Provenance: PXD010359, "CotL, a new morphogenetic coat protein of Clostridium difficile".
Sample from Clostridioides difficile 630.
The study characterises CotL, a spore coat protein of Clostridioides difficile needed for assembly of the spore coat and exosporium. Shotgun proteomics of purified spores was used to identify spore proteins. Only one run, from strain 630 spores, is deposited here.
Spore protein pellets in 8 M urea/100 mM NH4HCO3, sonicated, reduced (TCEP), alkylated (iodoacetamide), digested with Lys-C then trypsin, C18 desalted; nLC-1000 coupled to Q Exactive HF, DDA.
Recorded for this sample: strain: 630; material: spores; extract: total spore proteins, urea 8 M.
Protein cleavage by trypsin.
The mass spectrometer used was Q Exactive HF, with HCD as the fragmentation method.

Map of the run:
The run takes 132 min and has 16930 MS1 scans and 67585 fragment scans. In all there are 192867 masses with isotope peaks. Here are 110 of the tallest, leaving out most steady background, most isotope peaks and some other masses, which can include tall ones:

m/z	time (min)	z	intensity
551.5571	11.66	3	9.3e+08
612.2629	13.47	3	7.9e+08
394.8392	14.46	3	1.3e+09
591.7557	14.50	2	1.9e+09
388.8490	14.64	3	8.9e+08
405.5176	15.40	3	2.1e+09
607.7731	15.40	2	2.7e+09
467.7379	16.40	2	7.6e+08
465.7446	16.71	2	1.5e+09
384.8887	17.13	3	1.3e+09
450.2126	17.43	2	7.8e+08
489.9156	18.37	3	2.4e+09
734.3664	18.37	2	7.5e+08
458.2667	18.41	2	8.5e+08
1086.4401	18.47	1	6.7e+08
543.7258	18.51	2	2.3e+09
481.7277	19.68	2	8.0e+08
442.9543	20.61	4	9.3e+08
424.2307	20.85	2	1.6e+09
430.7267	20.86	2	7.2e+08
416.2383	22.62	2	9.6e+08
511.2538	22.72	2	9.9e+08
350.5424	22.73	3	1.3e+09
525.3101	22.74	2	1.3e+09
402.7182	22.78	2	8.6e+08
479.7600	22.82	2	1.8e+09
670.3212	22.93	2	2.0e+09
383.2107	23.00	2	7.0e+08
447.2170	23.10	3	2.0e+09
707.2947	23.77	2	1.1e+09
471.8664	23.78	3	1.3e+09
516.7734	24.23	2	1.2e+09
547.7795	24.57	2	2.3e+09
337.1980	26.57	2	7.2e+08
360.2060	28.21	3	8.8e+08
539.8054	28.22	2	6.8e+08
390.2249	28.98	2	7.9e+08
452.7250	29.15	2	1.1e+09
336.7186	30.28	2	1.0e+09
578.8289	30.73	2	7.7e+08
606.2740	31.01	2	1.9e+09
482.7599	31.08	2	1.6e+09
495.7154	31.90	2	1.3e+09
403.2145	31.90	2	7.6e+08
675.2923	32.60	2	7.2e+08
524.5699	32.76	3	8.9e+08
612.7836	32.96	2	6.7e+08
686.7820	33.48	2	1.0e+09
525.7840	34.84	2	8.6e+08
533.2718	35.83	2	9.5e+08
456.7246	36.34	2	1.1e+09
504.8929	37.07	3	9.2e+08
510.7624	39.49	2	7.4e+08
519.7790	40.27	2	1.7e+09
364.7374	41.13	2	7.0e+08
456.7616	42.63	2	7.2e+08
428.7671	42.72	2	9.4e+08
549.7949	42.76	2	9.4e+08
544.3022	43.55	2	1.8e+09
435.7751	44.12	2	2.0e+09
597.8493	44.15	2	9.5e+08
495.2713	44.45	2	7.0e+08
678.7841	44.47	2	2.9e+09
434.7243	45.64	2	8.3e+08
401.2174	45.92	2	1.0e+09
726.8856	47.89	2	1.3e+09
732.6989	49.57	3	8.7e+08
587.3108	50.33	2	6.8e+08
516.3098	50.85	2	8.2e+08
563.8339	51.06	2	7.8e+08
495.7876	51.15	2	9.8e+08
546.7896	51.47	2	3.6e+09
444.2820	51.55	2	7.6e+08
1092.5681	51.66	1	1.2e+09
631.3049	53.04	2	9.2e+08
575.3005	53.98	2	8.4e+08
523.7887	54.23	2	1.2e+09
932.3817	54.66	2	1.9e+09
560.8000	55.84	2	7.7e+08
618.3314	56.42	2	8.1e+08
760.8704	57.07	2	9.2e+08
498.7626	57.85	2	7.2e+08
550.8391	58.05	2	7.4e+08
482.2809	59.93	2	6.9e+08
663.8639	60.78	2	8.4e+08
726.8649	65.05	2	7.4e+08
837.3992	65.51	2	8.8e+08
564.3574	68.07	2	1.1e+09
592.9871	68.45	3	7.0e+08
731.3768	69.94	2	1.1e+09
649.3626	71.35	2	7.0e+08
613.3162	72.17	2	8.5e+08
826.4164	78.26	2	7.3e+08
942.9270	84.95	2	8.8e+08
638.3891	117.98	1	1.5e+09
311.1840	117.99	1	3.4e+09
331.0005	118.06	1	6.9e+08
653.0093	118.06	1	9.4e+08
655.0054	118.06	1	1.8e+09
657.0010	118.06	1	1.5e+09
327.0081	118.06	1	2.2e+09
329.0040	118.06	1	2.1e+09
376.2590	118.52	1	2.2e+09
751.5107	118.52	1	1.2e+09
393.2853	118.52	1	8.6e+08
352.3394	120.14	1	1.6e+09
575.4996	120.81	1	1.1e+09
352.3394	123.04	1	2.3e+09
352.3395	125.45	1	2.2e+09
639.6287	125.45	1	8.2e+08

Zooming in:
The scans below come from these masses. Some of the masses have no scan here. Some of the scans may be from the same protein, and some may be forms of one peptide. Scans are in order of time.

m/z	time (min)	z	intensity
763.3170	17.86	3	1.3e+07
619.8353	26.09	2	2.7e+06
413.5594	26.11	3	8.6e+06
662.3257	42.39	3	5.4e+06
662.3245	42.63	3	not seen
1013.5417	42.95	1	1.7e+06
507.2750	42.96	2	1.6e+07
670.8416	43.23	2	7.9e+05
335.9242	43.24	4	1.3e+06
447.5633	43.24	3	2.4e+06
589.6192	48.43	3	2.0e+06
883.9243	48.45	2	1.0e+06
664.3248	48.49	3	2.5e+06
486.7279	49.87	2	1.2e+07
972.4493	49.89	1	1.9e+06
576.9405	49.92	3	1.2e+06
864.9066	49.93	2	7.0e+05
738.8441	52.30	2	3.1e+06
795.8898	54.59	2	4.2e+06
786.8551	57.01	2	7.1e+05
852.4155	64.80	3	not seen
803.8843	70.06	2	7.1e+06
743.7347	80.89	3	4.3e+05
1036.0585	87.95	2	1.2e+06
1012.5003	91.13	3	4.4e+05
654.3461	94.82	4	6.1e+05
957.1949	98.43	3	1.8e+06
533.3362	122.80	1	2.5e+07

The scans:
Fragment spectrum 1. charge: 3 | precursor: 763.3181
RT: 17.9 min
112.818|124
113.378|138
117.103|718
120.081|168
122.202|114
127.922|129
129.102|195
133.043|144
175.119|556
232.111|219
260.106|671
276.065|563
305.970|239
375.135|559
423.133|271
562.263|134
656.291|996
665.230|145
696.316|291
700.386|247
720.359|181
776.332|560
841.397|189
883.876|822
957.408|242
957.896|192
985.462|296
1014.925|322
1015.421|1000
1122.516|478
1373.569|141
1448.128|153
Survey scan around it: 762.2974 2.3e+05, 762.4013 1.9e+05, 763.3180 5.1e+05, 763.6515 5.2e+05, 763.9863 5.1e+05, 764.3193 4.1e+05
Explained peaks: no ion series assigned
Leading candidate: unidentified

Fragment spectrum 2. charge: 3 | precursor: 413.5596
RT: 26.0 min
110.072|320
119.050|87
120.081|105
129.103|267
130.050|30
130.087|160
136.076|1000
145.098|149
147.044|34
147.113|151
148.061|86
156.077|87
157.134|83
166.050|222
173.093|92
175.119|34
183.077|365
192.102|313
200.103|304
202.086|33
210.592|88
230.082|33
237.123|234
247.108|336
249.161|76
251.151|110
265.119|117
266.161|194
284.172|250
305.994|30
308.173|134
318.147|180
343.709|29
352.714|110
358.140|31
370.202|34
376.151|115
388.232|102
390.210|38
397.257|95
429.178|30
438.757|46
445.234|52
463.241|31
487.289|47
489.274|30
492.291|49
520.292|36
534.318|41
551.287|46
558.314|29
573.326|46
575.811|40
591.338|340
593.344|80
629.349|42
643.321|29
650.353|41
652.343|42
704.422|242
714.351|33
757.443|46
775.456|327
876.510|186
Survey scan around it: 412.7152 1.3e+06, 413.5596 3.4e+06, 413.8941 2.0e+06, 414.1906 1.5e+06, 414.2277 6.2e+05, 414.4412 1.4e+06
Explained peaks: 147.113: y1 +K | 284.172: y2 +H | 397.257: y3 +L | 534.318: y4 +H | 591.338: y5 +G | 704.422: y6 +L | 352.714: y6(2+) | 775.456: y7 +A | 388.232: y7(2+) | 876.510: y8 +T | 438.757: y8(2+) | 520.292: y9(2+) +Y | 200.103: b2 +AQ | 129.103: y1-18 | 130.087: y1-17 | 266.161: y2-18 | 575.811: y10-17(2+) | 183.077: b2-17 | 145.098: internal TA-28 | 173.093: internal TA | 237.123: internal YT-28 | 247.108: internal YT-18 | 251.151: internal HL | 265.119: internal YT | 308.173: internal LGH | 445.234: internal GHLH | 110.072: H immonium | 136.076: Y immonium
Leading candidate: AQYTALGHLHK (high, 99%)

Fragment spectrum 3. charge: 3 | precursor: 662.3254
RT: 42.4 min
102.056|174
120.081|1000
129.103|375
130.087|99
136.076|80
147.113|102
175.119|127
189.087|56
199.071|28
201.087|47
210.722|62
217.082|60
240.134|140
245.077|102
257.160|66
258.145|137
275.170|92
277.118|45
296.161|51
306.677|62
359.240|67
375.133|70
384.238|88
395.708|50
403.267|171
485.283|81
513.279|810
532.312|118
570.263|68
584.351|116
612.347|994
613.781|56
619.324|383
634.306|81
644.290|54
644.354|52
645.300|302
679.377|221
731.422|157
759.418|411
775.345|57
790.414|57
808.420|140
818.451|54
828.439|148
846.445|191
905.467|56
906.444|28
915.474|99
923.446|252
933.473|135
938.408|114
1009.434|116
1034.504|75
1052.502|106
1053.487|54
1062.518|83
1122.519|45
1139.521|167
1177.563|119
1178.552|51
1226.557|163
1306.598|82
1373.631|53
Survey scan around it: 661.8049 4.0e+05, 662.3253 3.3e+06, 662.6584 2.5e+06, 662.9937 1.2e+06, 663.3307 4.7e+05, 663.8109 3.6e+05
Explained peaks: 147.113: y1 +K | 275.170: y2 +Q | 403.267: y3 +K | 532.312: y4 +E | 679.377: y5 +F | 808.420: y6 +E | 923.446: y7 +D | 1052.502: y8 +E | 1139.521: y9 +S | 570.263: y9(2+) | 1226.557: y10 +S | 613.781: y10(2+) | 1373.631: y11 +F | 384.238: b3 +RLN | 513.279: b4 +E | 612.347: b5 +V | 306.677: b5(2+) | 759.418: b6 +F | 846.445: b7 +S | 933.473: b8 +S | 1062.518: b9 +E | 1177.563: b10 +D | 1306.598: b11 +E | 129.103: y1-18 | 130.087: y1-17 | 257.160: y2-18 | 258.145: y2-17 | 790.414: y6-18 | 395.708: y6-18(2+) | 828.439: b7-18 | 915.474: b8-18 | 485.283: a4 | 584.351: a5 | 731.422: a6 | 818.451: a7 | 189.087: internal SE-28 | 199.071: internal SE-18 | 217.082: internal SE | 245.077: internal ED | 277.118: internal EF | 102.056: E immonium | 120.081: F immonium
Leading candidate: RLNEVFSSEDEFEKQK (high, 99%)

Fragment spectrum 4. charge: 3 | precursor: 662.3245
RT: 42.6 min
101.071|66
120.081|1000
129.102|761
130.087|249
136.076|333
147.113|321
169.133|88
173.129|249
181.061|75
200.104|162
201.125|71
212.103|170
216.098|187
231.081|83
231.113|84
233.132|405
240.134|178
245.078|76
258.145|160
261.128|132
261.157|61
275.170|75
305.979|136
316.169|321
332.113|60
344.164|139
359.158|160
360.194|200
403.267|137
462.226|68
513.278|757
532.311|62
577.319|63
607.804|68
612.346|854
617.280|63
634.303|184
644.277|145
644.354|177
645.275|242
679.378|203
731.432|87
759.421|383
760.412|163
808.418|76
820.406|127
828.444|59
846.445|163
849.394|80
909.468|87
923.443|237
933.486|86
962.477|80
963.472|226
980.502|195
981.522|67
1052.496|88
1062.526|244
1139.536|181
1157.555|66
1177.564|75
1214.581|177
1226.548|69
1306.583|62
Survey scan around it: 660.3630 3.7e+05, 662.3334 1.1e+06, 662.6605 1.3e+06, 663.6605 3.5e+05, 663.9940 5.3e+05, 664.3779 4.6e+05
Same precursor as scan 3 and at about the same time. The peaks in common include scan 3's y3, y4, y5, y6, y7, y8, y9 and y10.
Explained peaks: 147.113: y1 +K | 275.170: y2 +Q | 403.267: y3 +K | 532.311: y4 +E | 679.378: y5 +F | 808.418: y6 +E | 923.443: y7 +D | 462.226: y7(2+) | 1052.496: y8 +E | 1139.536: y9 +S | 1226.548: y10 +S | 513.278: b4 | 612.346: b5 +V | 759.421: b6 +F | 846.445: b7 +S | 933.486: b8 +S | 1062.526: b9 +E | 1177.564: b10 +D | 1306.583: b11 +E | 129.102: y1-18 | 130.087: y1-17 | 258.145: y2-17 | 849.394: y14-18(2+) | 828.444: b7-18 | 645.275: b11-17(2+) | 245.078: internal ED | 101.071: Q immonium | 120.081: F immonium
Leading candidate: RLNEVFSSEDEFEKQK (high, 99%)

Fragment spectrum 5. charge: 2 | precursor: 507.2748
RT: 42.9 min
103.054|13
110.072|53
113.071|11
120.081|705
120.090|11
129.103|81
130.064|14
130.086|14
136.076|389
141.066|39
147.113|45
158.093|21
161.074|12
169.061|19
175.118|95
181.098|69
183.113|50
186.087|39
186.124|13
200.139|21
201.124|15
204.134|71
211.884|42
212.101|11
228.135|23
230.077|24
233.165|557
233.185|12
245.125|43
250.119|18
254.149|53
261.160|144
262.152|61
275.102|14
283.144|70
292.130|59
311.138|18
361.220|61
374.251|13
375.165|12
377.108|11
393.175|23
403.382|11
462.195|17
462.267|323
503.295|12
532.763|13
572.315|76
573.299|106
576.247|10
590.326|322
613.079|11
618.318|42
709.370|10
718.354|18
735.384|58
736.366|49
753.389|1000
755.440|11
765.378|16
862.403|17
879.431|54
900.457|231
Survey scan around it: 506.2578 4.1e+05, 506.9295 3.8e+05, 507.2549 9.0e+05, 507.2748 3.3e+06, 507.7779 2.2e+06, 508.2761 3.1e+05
Explained peaks: 175.118: y1 +R | 262.152: y2 +S | 361.220: y3 +V | 462.267: y4 +T | 590.326: y5 +Q | 753.389: y6 +Y | 900.457: y7 +F | 261.160: b2 +LF | 158.093: y1-17 | 245.125: y2-17 | 572.315: y5-18 | 573.299: y5-17 | 736.366: y6-17 | 233.165: a2 | 183.113: internal TV-18 | 201.124: internal TV | 283.144: internal FY-28 | 292.130: internal YQ | 311.138: internal FY | 375.165: internal YQT-18 | 393.175: internal YQT | 120.081: F immonium | 136.076: Y immonium
Leading candidate: LFYQTVSR (high, 99%)

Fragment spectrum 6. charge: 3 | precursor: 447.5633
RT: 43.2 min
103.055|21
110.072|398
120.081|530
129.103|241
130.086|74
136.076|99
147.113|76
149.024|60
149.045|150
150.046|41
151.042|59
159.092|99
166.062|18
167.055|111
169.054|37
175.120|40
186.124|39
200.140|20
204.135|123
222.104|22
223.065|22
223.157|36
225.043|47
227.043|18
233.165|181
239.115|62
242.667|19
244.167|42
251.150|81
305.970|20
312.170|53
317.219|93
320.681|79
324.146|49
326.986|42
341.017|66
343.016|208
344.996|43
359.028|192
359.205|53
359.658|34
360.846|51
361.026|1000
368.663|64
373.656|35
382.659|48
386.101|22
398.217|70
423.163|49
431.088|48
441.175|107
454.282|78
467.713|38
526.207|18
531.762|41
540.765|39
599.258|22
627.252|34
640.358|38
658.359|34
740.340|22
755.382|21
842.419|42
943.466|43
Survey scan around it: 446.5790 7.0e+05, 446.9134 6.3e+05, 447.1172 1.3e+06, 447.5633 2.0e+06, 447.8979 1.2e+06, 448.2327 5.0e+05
Explained peaks: 147.113: y1 +K | 204.135: y2 +G | 317.219: y3 +L | 454.282: y4 +H | 640.358: y5 +W | 320.681: y5(2+) | 755.382: y6 +D | 842.419: y7 +S | 943.466: y8 +T | 540.765: y9(2+) +H | 360.846: y9(3+) | 398.217: b3 +FIH | 129.103: y1-18 | 130.086: y1-17 | 186.124: y2-18 | 312.170: y5-17(2+) | 531.762: y9-18(2+) | 233.165: a2 | 441.175: internal HTSD | 526.207: internal SDWH | 110.072: H immonium | 120.081: F immonium | 159.092: W immonium
Leading candidate: FIHTSDWHLGK (high, 99%)

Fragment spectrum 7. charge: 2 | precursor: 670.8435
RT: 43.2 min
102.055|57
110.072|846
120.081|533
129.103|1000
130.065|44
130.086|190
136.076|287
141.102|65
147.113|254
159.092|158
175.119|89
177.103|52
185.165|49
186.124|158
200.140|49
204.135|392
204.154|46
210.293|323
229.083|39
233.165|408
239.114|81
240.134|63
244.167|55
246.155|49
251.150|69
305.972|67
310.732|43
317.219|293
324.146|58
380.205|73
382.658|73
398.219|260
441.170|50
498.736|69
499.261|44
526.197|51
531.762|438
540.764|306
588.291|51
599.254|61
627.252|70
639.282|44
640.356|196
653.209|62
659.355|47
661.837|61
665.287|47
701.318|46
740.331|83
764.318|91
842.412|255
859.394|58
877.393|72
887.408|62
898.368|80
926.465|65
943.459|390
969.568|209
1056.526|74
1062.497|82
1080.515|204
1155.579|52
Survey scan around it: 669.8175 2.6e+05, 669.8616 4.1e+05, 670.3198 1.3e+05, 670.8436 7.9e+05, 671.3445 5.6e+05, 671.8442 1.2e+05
The same neutral mass as scan 6, at another charge and at about the same time. The peaks in common include scan 6's b3, y1, y2, y3, y5, y7, y8 and y9(2+).
Explained peaks: 147.113: y1 +K | 204.135: y2 +G | 317.219: y3 +L | 640.356: y5 +WH | 842.412: y7 +SD | 943.459: y8 +T | 1080.515: y9 +H | 540.764: y9(2+) | 398.219: b3 +FIH | 499.261: b4 +T | 701.318: b6 +SD | 887.408: b7 +W | 129.103: y1-18 | 130.086: y1-17 | 186.124: y2-18 | 1062.497: y9-18 | 531.762: y9-18(2+) | 588.291: y10-18(2+) | 380.205: b3-18 | 233.165: a2 | 661.837: p-18(2+) | 239.114: internal HT | 251.150: internal IH | 324.146: internal WH | 441.170: internal HTSD | 110.072: H immonium | 120.081: F immonium | 159.092: W immonium
Leading candidate: FIHTSDWHLGK (high, 99%)

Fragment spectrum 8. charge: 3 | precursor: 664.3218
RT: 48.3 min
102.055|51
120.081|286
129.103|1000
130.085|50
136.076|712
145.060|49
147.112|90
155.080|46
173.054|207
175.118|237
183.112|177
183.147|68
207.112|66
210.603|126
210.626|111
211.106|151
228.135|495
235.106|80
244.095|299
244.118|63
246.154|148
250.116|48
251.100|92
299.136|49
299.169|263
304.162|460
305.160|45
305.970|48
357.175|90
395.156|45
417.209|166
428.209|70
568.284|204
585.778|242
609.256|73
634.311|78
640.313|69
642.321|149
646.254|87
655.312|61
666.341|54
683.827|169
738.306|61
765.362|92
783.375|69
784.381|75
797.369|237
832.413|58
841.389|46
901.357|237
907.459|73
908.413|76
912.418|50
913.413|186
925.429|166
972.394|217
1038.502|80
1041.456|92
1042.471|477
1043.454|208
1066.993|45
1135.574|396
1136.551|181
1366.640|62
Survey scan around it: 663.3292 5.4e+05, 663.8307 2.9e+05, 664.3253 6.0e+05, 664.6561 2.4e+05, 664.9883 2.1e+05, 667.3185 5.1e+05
Explained peaks: 175.118: y1 +R | 304.162: y2 +E | 634.311: y5 +SKD | 797.369: y6 +Y | 925.429: y7 +Q | 1038.502: y8 +L | 1135.574: y9 +P | 568.284: y9(2+) | 640.313: y11(2+) +GS | 1366.640: y12 +S | 683.827: y12(2+) | 765.362: y13(2+) +Y | 228.135: b2 +LN | 299.169: b3 +A | 908.413: y7-17 | 211.106: b2-17 | 395.156: internal YSGS | 102.055: E immonium | 136.076: Y immonium
Leading candidate: LNAYYSGSPLQYSKDER (high, 99%)

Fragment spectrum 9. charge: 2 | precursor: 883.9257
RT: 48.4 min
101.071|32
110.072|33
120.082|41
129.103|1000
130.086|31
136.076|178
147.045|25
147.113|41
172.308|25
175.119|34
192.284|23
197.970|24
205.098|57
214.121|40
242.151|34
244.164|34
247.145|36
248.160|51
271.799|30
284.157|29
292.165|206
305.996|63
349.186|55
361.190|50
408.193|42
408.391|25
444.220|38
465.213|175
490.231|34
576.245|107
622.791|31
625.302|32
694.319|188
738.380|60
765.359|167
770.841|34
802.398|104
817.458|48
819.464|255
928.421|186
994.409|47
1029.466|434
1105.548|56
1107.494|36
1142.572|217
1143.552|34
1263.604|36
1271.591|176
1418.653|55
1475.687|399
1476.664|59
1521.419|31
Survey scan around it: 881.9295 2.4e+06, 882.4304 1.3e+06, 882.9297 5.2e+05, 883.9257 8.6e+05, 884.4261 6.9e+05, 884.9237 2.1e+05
Explained peaks: 147.113: y1 +K | 248.160: y2 +T | 408.193: y3 +C[Carbamidomethyl] | 465.213: y4 +G | 694.319: y6 +TQ | 765.359: y7 +A | 928.421: y8 +Y | 1029.466: y9 +T | 1271.591: y11 +EI | 1418.653: y12 +F | 1475.687: y13 +G | 802.398: y14(2+) +K | 292.165: b2 +YK | 349.186: b3 +G | 625.302: b5 +FE | 738.380: b6 +I | 129.103: y1-18 | 130.086: y1-17 | 576.245: y5-17 | 205.098: internal GF | 101.071: Q immonium | 120.082: F immonium | 136.076: Y immonium
Leading candidate: YKGFEITYATQGC[Carbamidomethyl]TK (high, 99%)

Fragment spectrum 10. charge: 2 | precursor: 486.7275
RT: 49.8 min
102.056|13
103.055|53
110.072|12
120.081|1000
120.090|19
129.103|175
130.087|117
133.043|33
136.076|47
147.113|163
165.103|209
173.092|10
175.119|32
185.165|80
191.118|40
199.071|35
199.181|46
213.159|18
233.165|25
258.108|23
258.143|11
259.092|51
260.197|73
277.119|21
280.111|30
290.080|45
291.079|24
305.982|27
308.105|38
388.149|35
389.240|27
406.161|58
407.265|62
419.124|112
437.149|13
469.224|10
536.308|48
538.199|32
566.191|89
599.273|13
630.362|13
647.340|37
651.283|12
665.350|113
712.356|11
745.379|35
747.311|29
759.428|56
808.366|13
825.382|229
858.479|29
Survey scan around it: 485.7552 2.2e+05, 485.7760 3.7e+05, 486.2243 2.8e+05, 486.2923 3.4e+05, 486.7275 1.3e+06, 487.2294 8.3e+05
Explained peaks: 147.113: y1 +K | 260.197: y2 +I | 407.265: y3 +F | 536.308: y4 +E | 665.350: y5 +E | 825.382: y6 +C[Carbamidomethyl] | 308.105: b2 +FC[Carbamidomethyl] | 437.149: b3 +E | 566.191: b4 +E | 129.103: y1-18 | 130.087: y1-17 | 647.340: y5-18 | 280.111: a2 | 538.199: a4 | 259.092: internal EE | 277.119: internal EF | 290.080: internal C[Carbamidomethyl]E | 388.149: internal EEF-18 | 406.161: internal EEF | 419.124: internal C[Carbamidomethyl]EE | 102.056: E immonium | 120.081: F immonium | 133.043: C(cam) immonium
Leading candidate: FC[Carbamidomethyl]EEFIK (high, 99%)

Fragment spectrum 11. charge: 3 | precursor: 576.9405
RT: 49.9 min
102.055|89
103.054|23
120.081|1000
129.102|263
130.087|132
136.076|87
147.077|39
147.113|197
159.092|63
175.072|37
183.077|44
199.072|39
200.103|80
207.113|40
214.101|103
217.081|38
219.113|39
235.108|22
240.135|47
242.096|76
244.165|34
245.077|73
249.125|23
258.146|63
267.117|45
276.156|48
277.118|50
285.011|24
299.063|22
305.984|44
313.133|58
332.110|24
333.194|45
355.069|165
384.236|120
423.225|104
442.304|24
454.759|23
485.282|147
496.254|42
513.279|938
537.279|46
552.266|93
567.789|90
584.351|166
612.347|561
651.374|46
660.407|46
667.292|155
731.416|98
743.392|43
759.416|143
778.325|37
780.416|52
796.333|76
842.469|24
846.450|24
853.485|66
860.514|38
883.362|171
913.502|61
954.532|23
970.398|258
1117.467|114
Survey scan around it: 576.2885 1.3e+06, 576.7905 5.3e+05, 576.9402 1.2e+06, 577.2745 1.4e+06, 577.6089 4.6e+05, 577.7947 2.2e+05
Relative to scan 4, this peptide measures about 256.15 Da lighter. The peaks in common include scan 4's b4, b5, b6, b7 and y1. Moved by the same mass: that scan's y4 to 276.156 (y2 here), y5 to 423.225 (y3 here), y6 to 552.266 (y4 here), y7 to 667.292 (y5 here), y8 to 796.333 (y6 here).
Explained peaks: 147.113: y1 +K | 276.156: y2 +E | 423.225: y3 +F | 552.266: y4 +E | 667.292: y5 +D | 796.333: y6 +E | 883.362: y7 +S | 970.398: y8 +S | 1117.467: y9 +F | 384.236: b3 +RLN | 513.279: b4 +E | 612.347: b5 +V | 759.416: b6 +F | 846.450: b7 +S | 129.102: y1-18 | 130.087: y1-17 | 258.146: y2-18 | 778.325: y6-18 | 496.254: b4-17 | 485.282: a4 | 584.351: a5 | 731.416: a6 | 147.077: internal SS-28 | 175.072: internal SS | 199.072: internal SE-18 | 207.113: internal FS-28 | 217.081: internal SE | 235.108: internal FS | 245.077: internal ED | 249.125: internal EF-28 | 277.118: internal EF | 332.110: internal SED | 102.055: E immonium | 120.081: F immonium
Leading candidate: RLNEVFSSEDEFEK (high, 99%)

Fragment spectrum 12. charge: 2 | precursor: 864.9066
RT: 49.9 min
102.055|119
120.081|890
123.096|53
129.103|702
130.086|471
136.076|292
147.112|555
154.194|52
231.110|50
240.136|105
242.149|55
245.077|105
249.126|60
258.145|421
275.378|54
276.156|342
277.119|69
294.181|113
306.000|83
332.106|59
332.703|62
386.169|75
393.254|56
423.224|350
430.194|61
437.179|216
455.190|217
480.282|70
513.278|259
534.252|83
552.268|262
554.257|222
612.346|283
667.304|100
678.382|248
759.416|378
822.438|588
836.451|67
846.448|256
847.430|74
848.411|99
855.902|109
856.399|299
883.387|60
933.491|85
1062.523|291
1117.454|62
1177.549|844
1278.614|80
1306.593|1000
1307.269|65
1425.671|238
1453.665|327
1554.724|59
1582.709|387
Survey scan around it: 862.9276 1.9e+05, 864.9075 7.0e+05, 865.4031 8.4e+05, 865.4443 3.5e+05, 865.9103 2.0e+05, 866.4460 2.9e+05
The same neutral mass as scan 11, at another charge and at about the same time. Recurring here: that scan's b4, b5, b6, b7, y1, y2, y3 and y4.
Explained peaks: 147.112: y1 +K | 276.156: y2 +E | 423.224: y3 +F | 552.268: y4 +E | 513.278: b4 | 612.346: b5 +V | 759.416: b6 +F | 846.448: b7 +S | 933.491: b8 +S | 1062.523: b9 +E | 1177.549: b10 +D | 1306.593: b11 +E | 1453.665: b12 +F | 1582.709: b13 +E | 129.103: y1-18 | 130.086: y1-17 | 258.145: y2-18 | 534.252: y4-18 | 1425.671: a12 | 855.902: p-18(2+) | 856.399: p-17(2+) | 245.077: internal ED | 249.126: internal EF-28 | 277.119: internal EF | 102.055: E immonium | 120.081: F immonium
Leading candidate: RLNEVFSSEDEFEK (high, 99%)

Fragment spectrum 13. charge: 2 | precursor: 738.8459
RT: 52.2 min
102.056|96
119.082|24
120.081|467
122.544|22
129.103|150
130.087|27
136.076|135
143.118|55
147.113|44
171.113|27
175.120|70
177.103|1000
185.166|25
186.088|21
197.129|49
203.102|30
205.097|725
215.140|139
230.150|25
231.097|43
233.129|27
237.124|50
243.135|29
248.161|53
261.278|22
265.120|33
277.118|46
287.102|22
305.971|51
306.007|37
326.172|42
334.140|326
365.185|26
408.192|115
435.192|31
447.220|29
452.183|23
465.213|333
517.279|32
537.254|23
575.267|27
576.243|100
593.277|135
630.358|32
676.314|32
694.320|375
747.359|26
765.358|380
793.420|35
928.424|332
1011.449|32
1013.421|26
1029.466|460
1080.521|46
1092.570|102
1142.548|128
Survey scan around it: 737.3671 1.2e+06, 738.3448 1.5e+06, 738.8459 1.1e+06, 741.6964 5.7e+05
Explained peaks: 147.113: y1 +K | 248.161: y2 +T | 408.192: y3 +C[Carbamidomethyl] | 465.213: y4 +G | 593.277: y5 +Q | 694.320: y6 +T | 765.358: y7 +A | 928.424: y8 +Y | 1029.466: y9 +T | 1142.548: y10 +I | 205.097: b2 +GF | 334.140: b3 +E | 447.220: b4 +I | 129.103: y1-18 | 130.087: y1-17 | 230.150: y2-18 | 575.267: y5-18 | 576.243: y5-17 | 676.314: y6-18 | 1011.449: y9-18 | 177.103: a2 | 186.088: internal QG | 197.129: internal IT-18 | 215.140: internal IT | 237.124: internal TY-28 | 243.135: internal EI | 265.120: internal TY | 277.118: internal FE | 102.056: E immonium | 120.081: F immonium | 136.076: Y immonium
Leading candidate: GFEITYATQGC[Carbamidomethyl]TK as its M+1 isotope (high, 99%)

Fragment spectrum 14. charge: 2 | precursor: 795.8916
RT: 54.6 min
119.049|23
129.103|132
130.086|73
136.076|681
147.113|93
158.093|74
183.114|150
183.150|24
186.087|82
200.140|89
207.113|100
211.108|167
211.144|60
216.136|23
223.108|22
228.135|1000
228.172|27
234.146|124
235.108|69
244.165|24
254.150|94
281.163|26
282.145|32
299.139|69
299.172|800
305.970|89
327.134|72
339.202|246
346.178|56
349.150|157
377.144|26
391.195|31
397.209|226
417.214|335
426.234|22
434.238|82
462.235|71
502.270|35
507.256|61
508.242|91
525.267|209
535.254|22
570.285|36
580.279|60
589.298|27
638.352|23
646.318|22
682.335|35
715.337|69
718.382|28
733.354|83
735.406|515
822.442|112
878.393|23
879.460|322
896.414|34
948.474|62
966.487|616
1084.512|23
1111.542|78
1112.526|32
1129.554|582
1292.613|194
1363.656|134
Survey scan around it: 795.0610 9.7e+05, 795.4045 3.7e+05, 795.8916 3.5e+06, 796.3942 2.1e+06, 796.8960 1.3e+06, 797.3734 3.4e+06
Compared with scan 8, the neutral mass is about 400.17 Da lighter. Recurring here: that scan's b2 and b3. Moved by the same mass: that scan's y9 to 735.406 (y6 here).
Explained peaks: 147.113: y1 +K | 234.146: y2 +S | 397.209: y3 +Y | 525.267: y4 +Q | 638.352: y5 +L | 735.406: y6 +P | 822.442: y7 +S | 879.460: y8 +G | 966.487: y9 +S | 1129.554: y10 +Y | 1292.613: y11 +Y | 1363.656: y12 +A | 682.335: y12(2+) | 228.135: b2 +LN | 299.172: b3 +A | 462.235: b4 +Y | 129.103: y1-18 | 130.086: y1-17 | 216.136: y2-18 | 507.256: y4-18 | 508.242: y4-17 | 718.382: y6-17 | 948.474: y9-18 | 1111.542: y10-18 | 1112.526: y10-17 | 211.108: b2-17 | 281.163: b3-18 | 282.145: b3-17 | 200.140: a2 | 434.238: a4 | 158.093: internal NA-28 | 183.150: internal PL-28 | 186.087: internal NA | 207.113: internal AY-28 | 211.144: internal PL | 235.108: internal AY | 299.139: internal YY-28 | 327.134: internal YY | 339.202: internal PLQ | 349.150: internal NAY | 426.234: internal SPLQ | 502.270: internal PLQY | 589.298: internal PLQYS | 136.076: Y immonium
Leading candidate: LNAYYSGSPLQYSK (high, 99%)

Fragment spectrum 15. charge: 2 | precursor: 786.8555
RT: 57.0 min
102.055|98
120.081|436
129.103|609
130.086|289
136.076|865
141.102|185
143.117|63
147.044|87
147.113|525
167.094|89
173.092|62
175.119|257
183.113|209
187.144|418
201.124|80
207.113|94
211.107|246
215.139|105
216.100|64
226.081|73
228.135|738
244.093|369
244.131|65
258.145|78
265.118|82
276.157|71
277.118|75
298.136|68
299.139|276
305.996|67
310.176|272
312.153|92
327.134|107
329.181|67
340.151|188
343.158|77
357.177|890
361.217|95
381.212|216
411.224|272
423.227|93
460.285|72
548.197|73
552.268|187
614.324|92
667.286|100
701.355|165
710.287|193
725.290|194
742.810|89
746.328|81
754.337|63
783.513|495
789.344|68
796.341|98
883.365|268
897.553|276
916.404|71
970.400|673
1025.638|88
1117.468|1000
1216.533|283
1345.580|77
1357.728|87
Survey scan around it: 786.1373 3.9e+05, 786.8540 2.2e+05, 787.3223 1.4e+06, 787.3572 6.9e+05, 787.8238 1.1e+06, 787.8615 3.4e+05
Compared with scan 12, this peptide measures about 156.10 Da lighter. Shared peaks include scan 12's y1, y2, y3 and y4. Shifted by that mass: scan 12's b4 to 357.177 (b3 here).
Explained peaks: 147.113: y1 +K | 276.157: y2 +E | 423.227: y3 +F | 552.268: y4 +E | 667.286: y5 +D | 796.341: y6 +E | 883.365: y7 +S | 970.400: y8 +S | 1117.468: y9 +F | 1216.533: y10 +V | 1345.580: y11 +E | 228.135: b2 +LN | 357.177: b3 +E | 129.103: y1-18 | 130.086: y1-17 | 258.145: y2-18 | 211.107: b2-17 | 340.151: b3-17 | 329.181: a3 | 216.100: internal NE-28 | 226.081: internal NE-18 | 244.093: internal NE | 277.118: internal EF | 102.055: E immonium | 120.081: F immonium
Leading candidate: LNEVFSSEDEFEK (high, 99%)

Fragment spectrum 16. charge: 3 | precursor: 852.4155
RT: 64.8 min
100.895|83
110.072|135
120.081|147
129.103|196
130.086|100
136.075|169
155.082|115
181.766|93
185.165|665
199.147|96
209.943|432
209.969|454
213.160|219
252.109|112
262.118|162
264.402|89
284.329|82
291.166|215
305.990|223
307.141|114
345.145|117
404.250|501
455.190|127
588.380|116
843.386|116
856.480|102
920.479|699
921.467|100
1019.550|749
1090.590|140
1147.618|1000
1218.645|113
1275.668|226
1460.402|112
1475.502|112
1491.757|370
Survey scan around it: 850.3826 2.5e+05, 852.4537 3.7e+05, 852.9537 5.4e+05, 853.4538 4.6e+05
Explained peaks: no ion series assigned
Leading candidate: unassigned

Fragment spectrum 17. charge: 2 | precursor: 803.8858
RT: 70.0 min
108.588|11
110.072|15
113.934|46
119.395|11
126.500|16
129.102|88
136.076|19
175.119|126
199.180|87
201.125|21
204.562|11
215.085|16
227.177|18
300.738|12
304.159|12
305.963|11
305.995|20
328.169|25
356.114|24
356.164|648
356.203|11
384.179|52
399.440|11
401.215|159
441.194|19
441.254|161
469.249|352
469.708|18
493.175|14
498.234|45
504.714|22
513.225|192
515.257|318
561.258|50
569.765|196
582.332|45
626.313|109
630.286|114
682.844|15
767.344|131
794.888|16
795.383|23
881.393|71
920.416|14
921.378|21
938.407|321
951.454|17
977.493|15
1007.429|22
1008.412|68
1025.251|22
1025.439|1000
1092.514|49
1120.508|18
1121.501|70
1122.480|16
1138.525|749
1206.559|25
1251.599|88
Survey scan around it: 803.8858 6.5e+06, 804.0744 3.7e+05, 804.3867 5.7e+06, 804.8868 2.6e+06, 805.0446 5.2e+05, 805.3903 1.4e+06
Explained peaks: 175.119: y1 +R | 304.159: y2 +E | 401.215: y3 +P | 515.257: y4 +N | 630.286: y5 +D | 767.344: y6 +H | 881.393: y7 +N | 441.194: y7(2+) | 938.407: y8 +G | 469.708: y8(2+) | 1025.439: y9 +S | 513.225: y9(2+) | 1138.525: y10 +I | 569.765: y10(2+) | 1251.599: y11 +I | 626.313: y11(2+) | 682.844: y12(2+) +L | 356.164: b3 +C[Pyro-carbamidomethyl]VL | 469.249: b4 +I | 582.332: b5 +I | 977.493: b9 | 1092.514: b10 +D | 1206.559: b11 +N | 498.234: y4-17 | 921.378: y8-17 | 1007.429: y9-18 | 1008.412: y9-17 | 504.714: y9-17(2+) | 1120.508: y10-18 | 1121.501: y10-17 | 561.258: y10-17(2+) | 215.085: a2 | 328.169: a3 | 441.254: a4 | 794.888: p-18(2+) | 199.180: internal LI-28 | 201.125: internal IS | 227.177: internal LI | 110.072: H immonium | 795.383: p-18(2+) isotope
Leading candidate: C[Pyro-carbamidomethyl]VLIISGNHDNPER (medium, 75%)

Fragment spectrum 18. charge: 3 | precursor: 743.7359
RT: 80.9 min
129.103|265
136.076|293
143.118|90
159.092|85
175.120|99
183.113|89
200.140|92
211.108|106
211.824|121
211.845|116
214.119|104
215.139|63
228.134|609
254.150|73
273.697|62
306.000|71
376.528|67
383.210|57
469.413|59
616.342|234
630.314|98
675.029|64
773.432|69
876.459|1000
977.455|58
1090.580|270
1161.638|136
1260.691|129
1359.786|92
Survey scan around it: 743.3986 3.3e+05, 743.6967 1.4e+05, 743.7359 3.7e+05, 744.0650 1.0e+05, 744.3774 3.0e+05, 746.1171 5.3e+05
Explained peaks: 175.120: y1 +R | 616.342: y5 | 876.459: y7 +PY | 1090.580: y9 +TL | 1161.638: y10 +A | 1260.691: y11 +V | 1359.786: y12 +V | 228.134: b2 +LN | 211.108: b2-17 | 200.140: a2 | 215.139: internal TL | 136.076: Y immonium
Leading candidate: LNIN[Deamidated]GENIVVATLPYPSEKR as its M+1 isotope (medium, 75%) / LNINGEN[Deamidated]IVVATLPYPSEKR as its M+1 isotope (very low, 15%)

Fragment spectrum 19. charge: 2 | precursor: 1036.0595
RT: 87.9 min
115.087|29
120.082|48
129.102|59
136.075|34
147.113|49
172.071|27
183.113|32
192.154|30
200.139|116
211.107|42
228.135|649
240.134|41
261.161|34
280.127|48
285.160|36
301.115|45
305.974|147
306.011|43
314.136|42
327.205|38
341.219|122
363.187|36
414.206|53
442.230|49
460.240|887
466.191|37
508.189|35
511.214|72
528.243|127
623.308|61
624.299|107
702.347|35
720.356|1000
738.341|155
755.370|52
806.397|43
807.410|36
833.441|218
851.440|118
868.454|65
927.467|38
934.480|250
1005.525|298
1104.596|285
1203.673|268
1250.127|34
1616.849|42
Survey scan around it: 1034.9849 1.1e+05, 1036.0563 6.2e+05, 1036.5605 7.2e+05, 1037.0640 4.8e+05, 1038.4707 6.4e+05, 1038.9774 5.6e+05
Explained peaks: 147.113: y1 +K | 363.187: y3 +SE | 460.240: y4 +P | 623.308: y5 +Y | 720.356: y6 +P | 833.441: y7 +L | 934.480: y8 +T | 1005.525: y9 +A | 1104.596: y10 +V | 1203.673: y11 +V | 1616.849: y15 | 228.135: b2 +LN | 341.219: b3 +I | 755.370: b7 | 868.454: b8 +I | 129.102: y1-18 | 442.230: y4-18 | 702.347: y6-18 | 211.107: b2-17 | 624.299: b6-17 | 738.341: b7-17 | 200.139: a2 | 172.071: internal NG | 301.115: internal NGE | 314.136: internal PSE | 327.205: internal NIV | 136.075: Y immonium
Leading candidate: LNINGENIVVATLPYPSEK (high, 99%)

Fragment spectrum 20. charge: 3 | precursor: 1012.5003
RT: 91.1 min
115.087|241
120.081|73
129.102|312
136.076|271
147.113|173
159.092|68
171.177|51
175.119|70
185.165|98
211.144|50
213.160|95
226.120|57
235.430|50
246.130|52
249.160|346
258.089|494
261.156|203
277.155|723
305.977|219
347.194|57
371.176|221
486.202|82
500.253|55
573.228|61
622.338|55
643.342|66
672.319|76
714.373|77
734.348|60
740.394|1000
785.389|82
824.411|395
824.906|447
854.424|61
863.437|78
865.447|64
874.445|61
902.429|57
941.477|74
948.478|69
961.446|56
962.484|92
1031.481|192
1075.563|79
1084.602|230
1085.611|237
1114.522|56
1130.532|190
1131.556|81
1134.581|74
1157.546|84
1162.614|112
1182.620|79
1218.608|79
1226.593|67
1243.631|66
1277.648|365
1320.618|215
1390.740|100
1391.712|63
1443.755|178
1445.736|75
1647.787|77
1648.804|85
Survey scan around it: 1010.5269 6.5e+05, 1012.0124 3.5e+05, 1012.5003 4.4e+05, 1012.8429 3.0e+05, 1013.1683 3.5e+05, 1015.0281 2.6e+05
Explained peaks: 147.113: y1 +K | 347.194: y3 +AE | 643.342: y6 +PAQ | 740.394: y7 +P | 854.424: y8 +N | 941.477: y9 +S | 1157.546: y11 +DT | 1320.618: y12 +Y | 213.160: b2 +IV | 672.319: b6 | 785.389: b7 +I | 1443.755: b13 | 129.102: y1-18 | 185.165: a2 | 136.076: Y immonium
Leading candidate: IVESNEIDM[Oxidation]VIIAGDVYDTSNPPAQAEK as its M+1 isotope (fairly high, 90%)

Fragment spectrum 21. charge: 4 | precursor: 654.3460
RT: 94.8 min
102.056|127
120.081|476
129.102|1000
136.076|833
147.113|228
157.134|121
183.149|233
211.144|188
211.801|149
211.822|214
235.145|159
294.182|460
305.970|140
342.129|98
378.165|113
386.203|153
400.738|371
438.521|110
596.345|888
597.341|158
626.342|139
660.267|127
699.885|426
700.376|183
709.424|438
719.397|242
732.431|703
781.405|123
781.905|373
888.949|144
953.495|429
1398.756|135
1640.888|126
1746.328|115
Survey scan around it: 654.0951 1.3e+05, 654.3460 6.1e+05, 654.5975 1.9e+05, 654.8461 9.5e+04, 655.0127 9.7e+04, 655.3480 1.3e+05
Explained peaks: 147.113: y1 +K | 294.182: y2 +F | 732.431: y6 | 626.342: y10(2+) | 1398.756: y11 +F | 699.885: y11(2+) | 781.405: y12(2+) +Y | 386.203: b4 | 596.345: b6 +PI | 709.424: b7 +I | 953.495: b9 +ED | 129.102: y1-18 | 183.149: internal PI-28 | 211.144: internal PI | 378.165: internal DVY | 102.056: E immonium | 120.081: F immonium | 136.076: Y immonium | 781.905: y12(2+) isotope
Leading candidate: AGEKPIIEDVYFNNYKPIEVFK as its M+1 isotope (fairly high, 90%)

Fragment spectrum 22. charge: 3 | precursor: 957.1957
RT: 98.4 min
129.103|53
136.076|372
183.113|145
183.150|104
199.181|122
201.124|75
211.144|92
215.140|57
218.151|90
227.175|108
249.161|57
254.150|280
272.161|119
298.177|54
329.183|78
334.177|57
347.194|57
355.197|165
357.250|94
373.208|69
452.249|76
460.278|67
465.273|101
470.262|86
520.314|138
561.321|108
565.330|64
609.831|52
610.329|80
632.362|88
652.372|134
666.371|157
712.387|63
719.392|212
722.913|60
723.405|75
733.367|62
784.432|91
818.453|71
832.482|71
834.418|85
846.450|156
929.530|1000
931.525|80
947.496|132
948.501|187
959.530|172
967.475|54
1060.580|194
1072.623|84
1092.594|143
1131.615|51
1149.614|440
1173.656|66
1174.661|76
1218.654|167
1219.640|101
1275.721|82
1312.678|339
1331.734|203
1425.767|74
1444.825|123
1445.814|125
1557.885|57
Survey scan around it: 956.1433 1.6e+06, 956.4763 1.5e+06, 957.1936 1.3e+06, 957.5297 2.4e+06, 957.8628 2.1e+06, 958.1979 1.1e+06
Explained peaks: 218.151: y2 +AK | 347.194: y3 +E | 460.278: y4 +I | 561.321: y5 +T | 632.362: y6 +A | 719.392: y7 +S | 832.482: y8 +L | 929.530: y9 +P | 465.273: y9(2+) | 1092.594: y10 +Y | 1149.614: y11 +G | 1312.678: y12 +Y | 1425.767: y13 +I | 201.124: b2 +LS | 272.161: b3 +A | 1218.654: b12 | 609.831: b12(2+) | 1331.734: b13 +I | 666.371: b13(2+) | 1444.825: b14 +L | 722.913: b14(2+) | 1557.885: b15 +I | 129.103: y1-18 | 329.183: y3-18 | 1131.615: y11-18 | 183.113: b2-18 | 254.150: b3-18 | 565.330: b6-18 | 183.150: internal PL-28 | 199.181: internal IL-28 | 211.144: internal PL | 215.140: internal IT | 227.175: internal IL | 298.177: internal PLS | 334.177: internal IYG | 373.208: internal SAIT | 470.262: internal PLSAT | 136.076: Y immonium
Leading candidate: LSAITPLAHEQGILIYGYPLSATIEAK (fairly high, 95%)

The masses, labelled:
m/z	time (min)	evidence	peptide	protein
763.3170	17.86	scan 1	unassigned	-
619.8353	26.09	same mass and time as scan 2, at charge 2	AQYTALGHLHK	sbcD
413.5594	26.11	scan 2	AQYTALGHLHK	sbcD
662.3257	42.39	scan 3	RLNEVFSSEDEFEKQK	sbcD
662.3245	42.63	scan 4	RLNEVFSSEDEFEKQK	sbcD
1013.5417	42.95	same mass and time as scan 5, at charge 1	LFYQTVSR	sbcD
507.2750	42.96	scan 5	LFYQTVSR	sbcD
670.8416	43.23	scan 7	FIHTSDWHLGK	sbcD
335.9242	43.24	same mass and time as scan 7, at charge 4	FIHTSDWHLGK	sbcD
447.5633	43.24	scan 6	FIHTSDWHLGK	sbcD
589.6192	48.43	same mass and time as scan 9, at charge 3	YKGFEITYATQGC[Carbamidomethyl]TK	sbcD
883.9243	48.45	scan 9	YKGFEITYATQGC[Carbamidomethyl]TK	sbcD
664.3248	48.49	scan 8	LNAYYSGSPLQYSKDER	sbcD
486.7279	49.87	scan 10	FC[Carbamidomethyl]EEFIK	sbcD
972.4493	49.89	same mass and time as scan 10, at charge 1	FC[Carbamidomethyl]EEFIK	sbcD
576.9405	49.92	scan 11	RLNEVFSSEDEFEK	sbcD
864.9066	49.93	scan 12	RLNEVFSSEDEFEK	sbcD
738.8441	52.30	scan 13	GFEITYATQGC[Carbamidomethyl]TK as its M+1 isotope	sbcD
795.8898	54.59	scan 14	LNAYYSGSPLQYSK	sbcD
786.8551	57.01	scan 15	LNEVFSSEDEFEK	sbcD
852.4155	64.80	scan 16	unassigned	-
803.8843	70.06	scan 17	C[Pyro-carbamidomethyl]VLIISGNHDNPER (uncertain)	sbcD, if the peptide is right
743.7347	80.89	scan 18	LNIN[Deamidated]GENIVVATLPYPSEKR as its M+1 isotope (uncertain)	sbcD
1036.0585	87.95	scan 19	LNINGENIVVATLPYPSEK	sbcD
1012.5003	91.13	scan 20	IVESNEIDM[Oxidation]VIIAGDVYDTSNPPAQAEK as its M+1 isotope	sbcD
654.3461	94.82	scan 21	AGEKPIIEDVYFNNYKPIEVFK as its M+1 isotope	sbcD
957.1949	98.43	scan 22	LSAITPLAHEQGILIYGYPLSATIEAK	sbcD
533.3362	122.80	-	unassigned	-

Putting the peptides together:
- Scans 2, 3, 4, 5, 6, 7, 8, 9, 10, 11, 12, 13, 14, 15, 18, 19, 20, 21 and 22: 16 peptides of Nuclease SbcCD subunit D (sbcD, Q18AP4). These scans cover residues 3-13, 27-69, 91-167, 227-237, 245-261 and 274-295 of its 403 residues. Scan 17 may belong here too.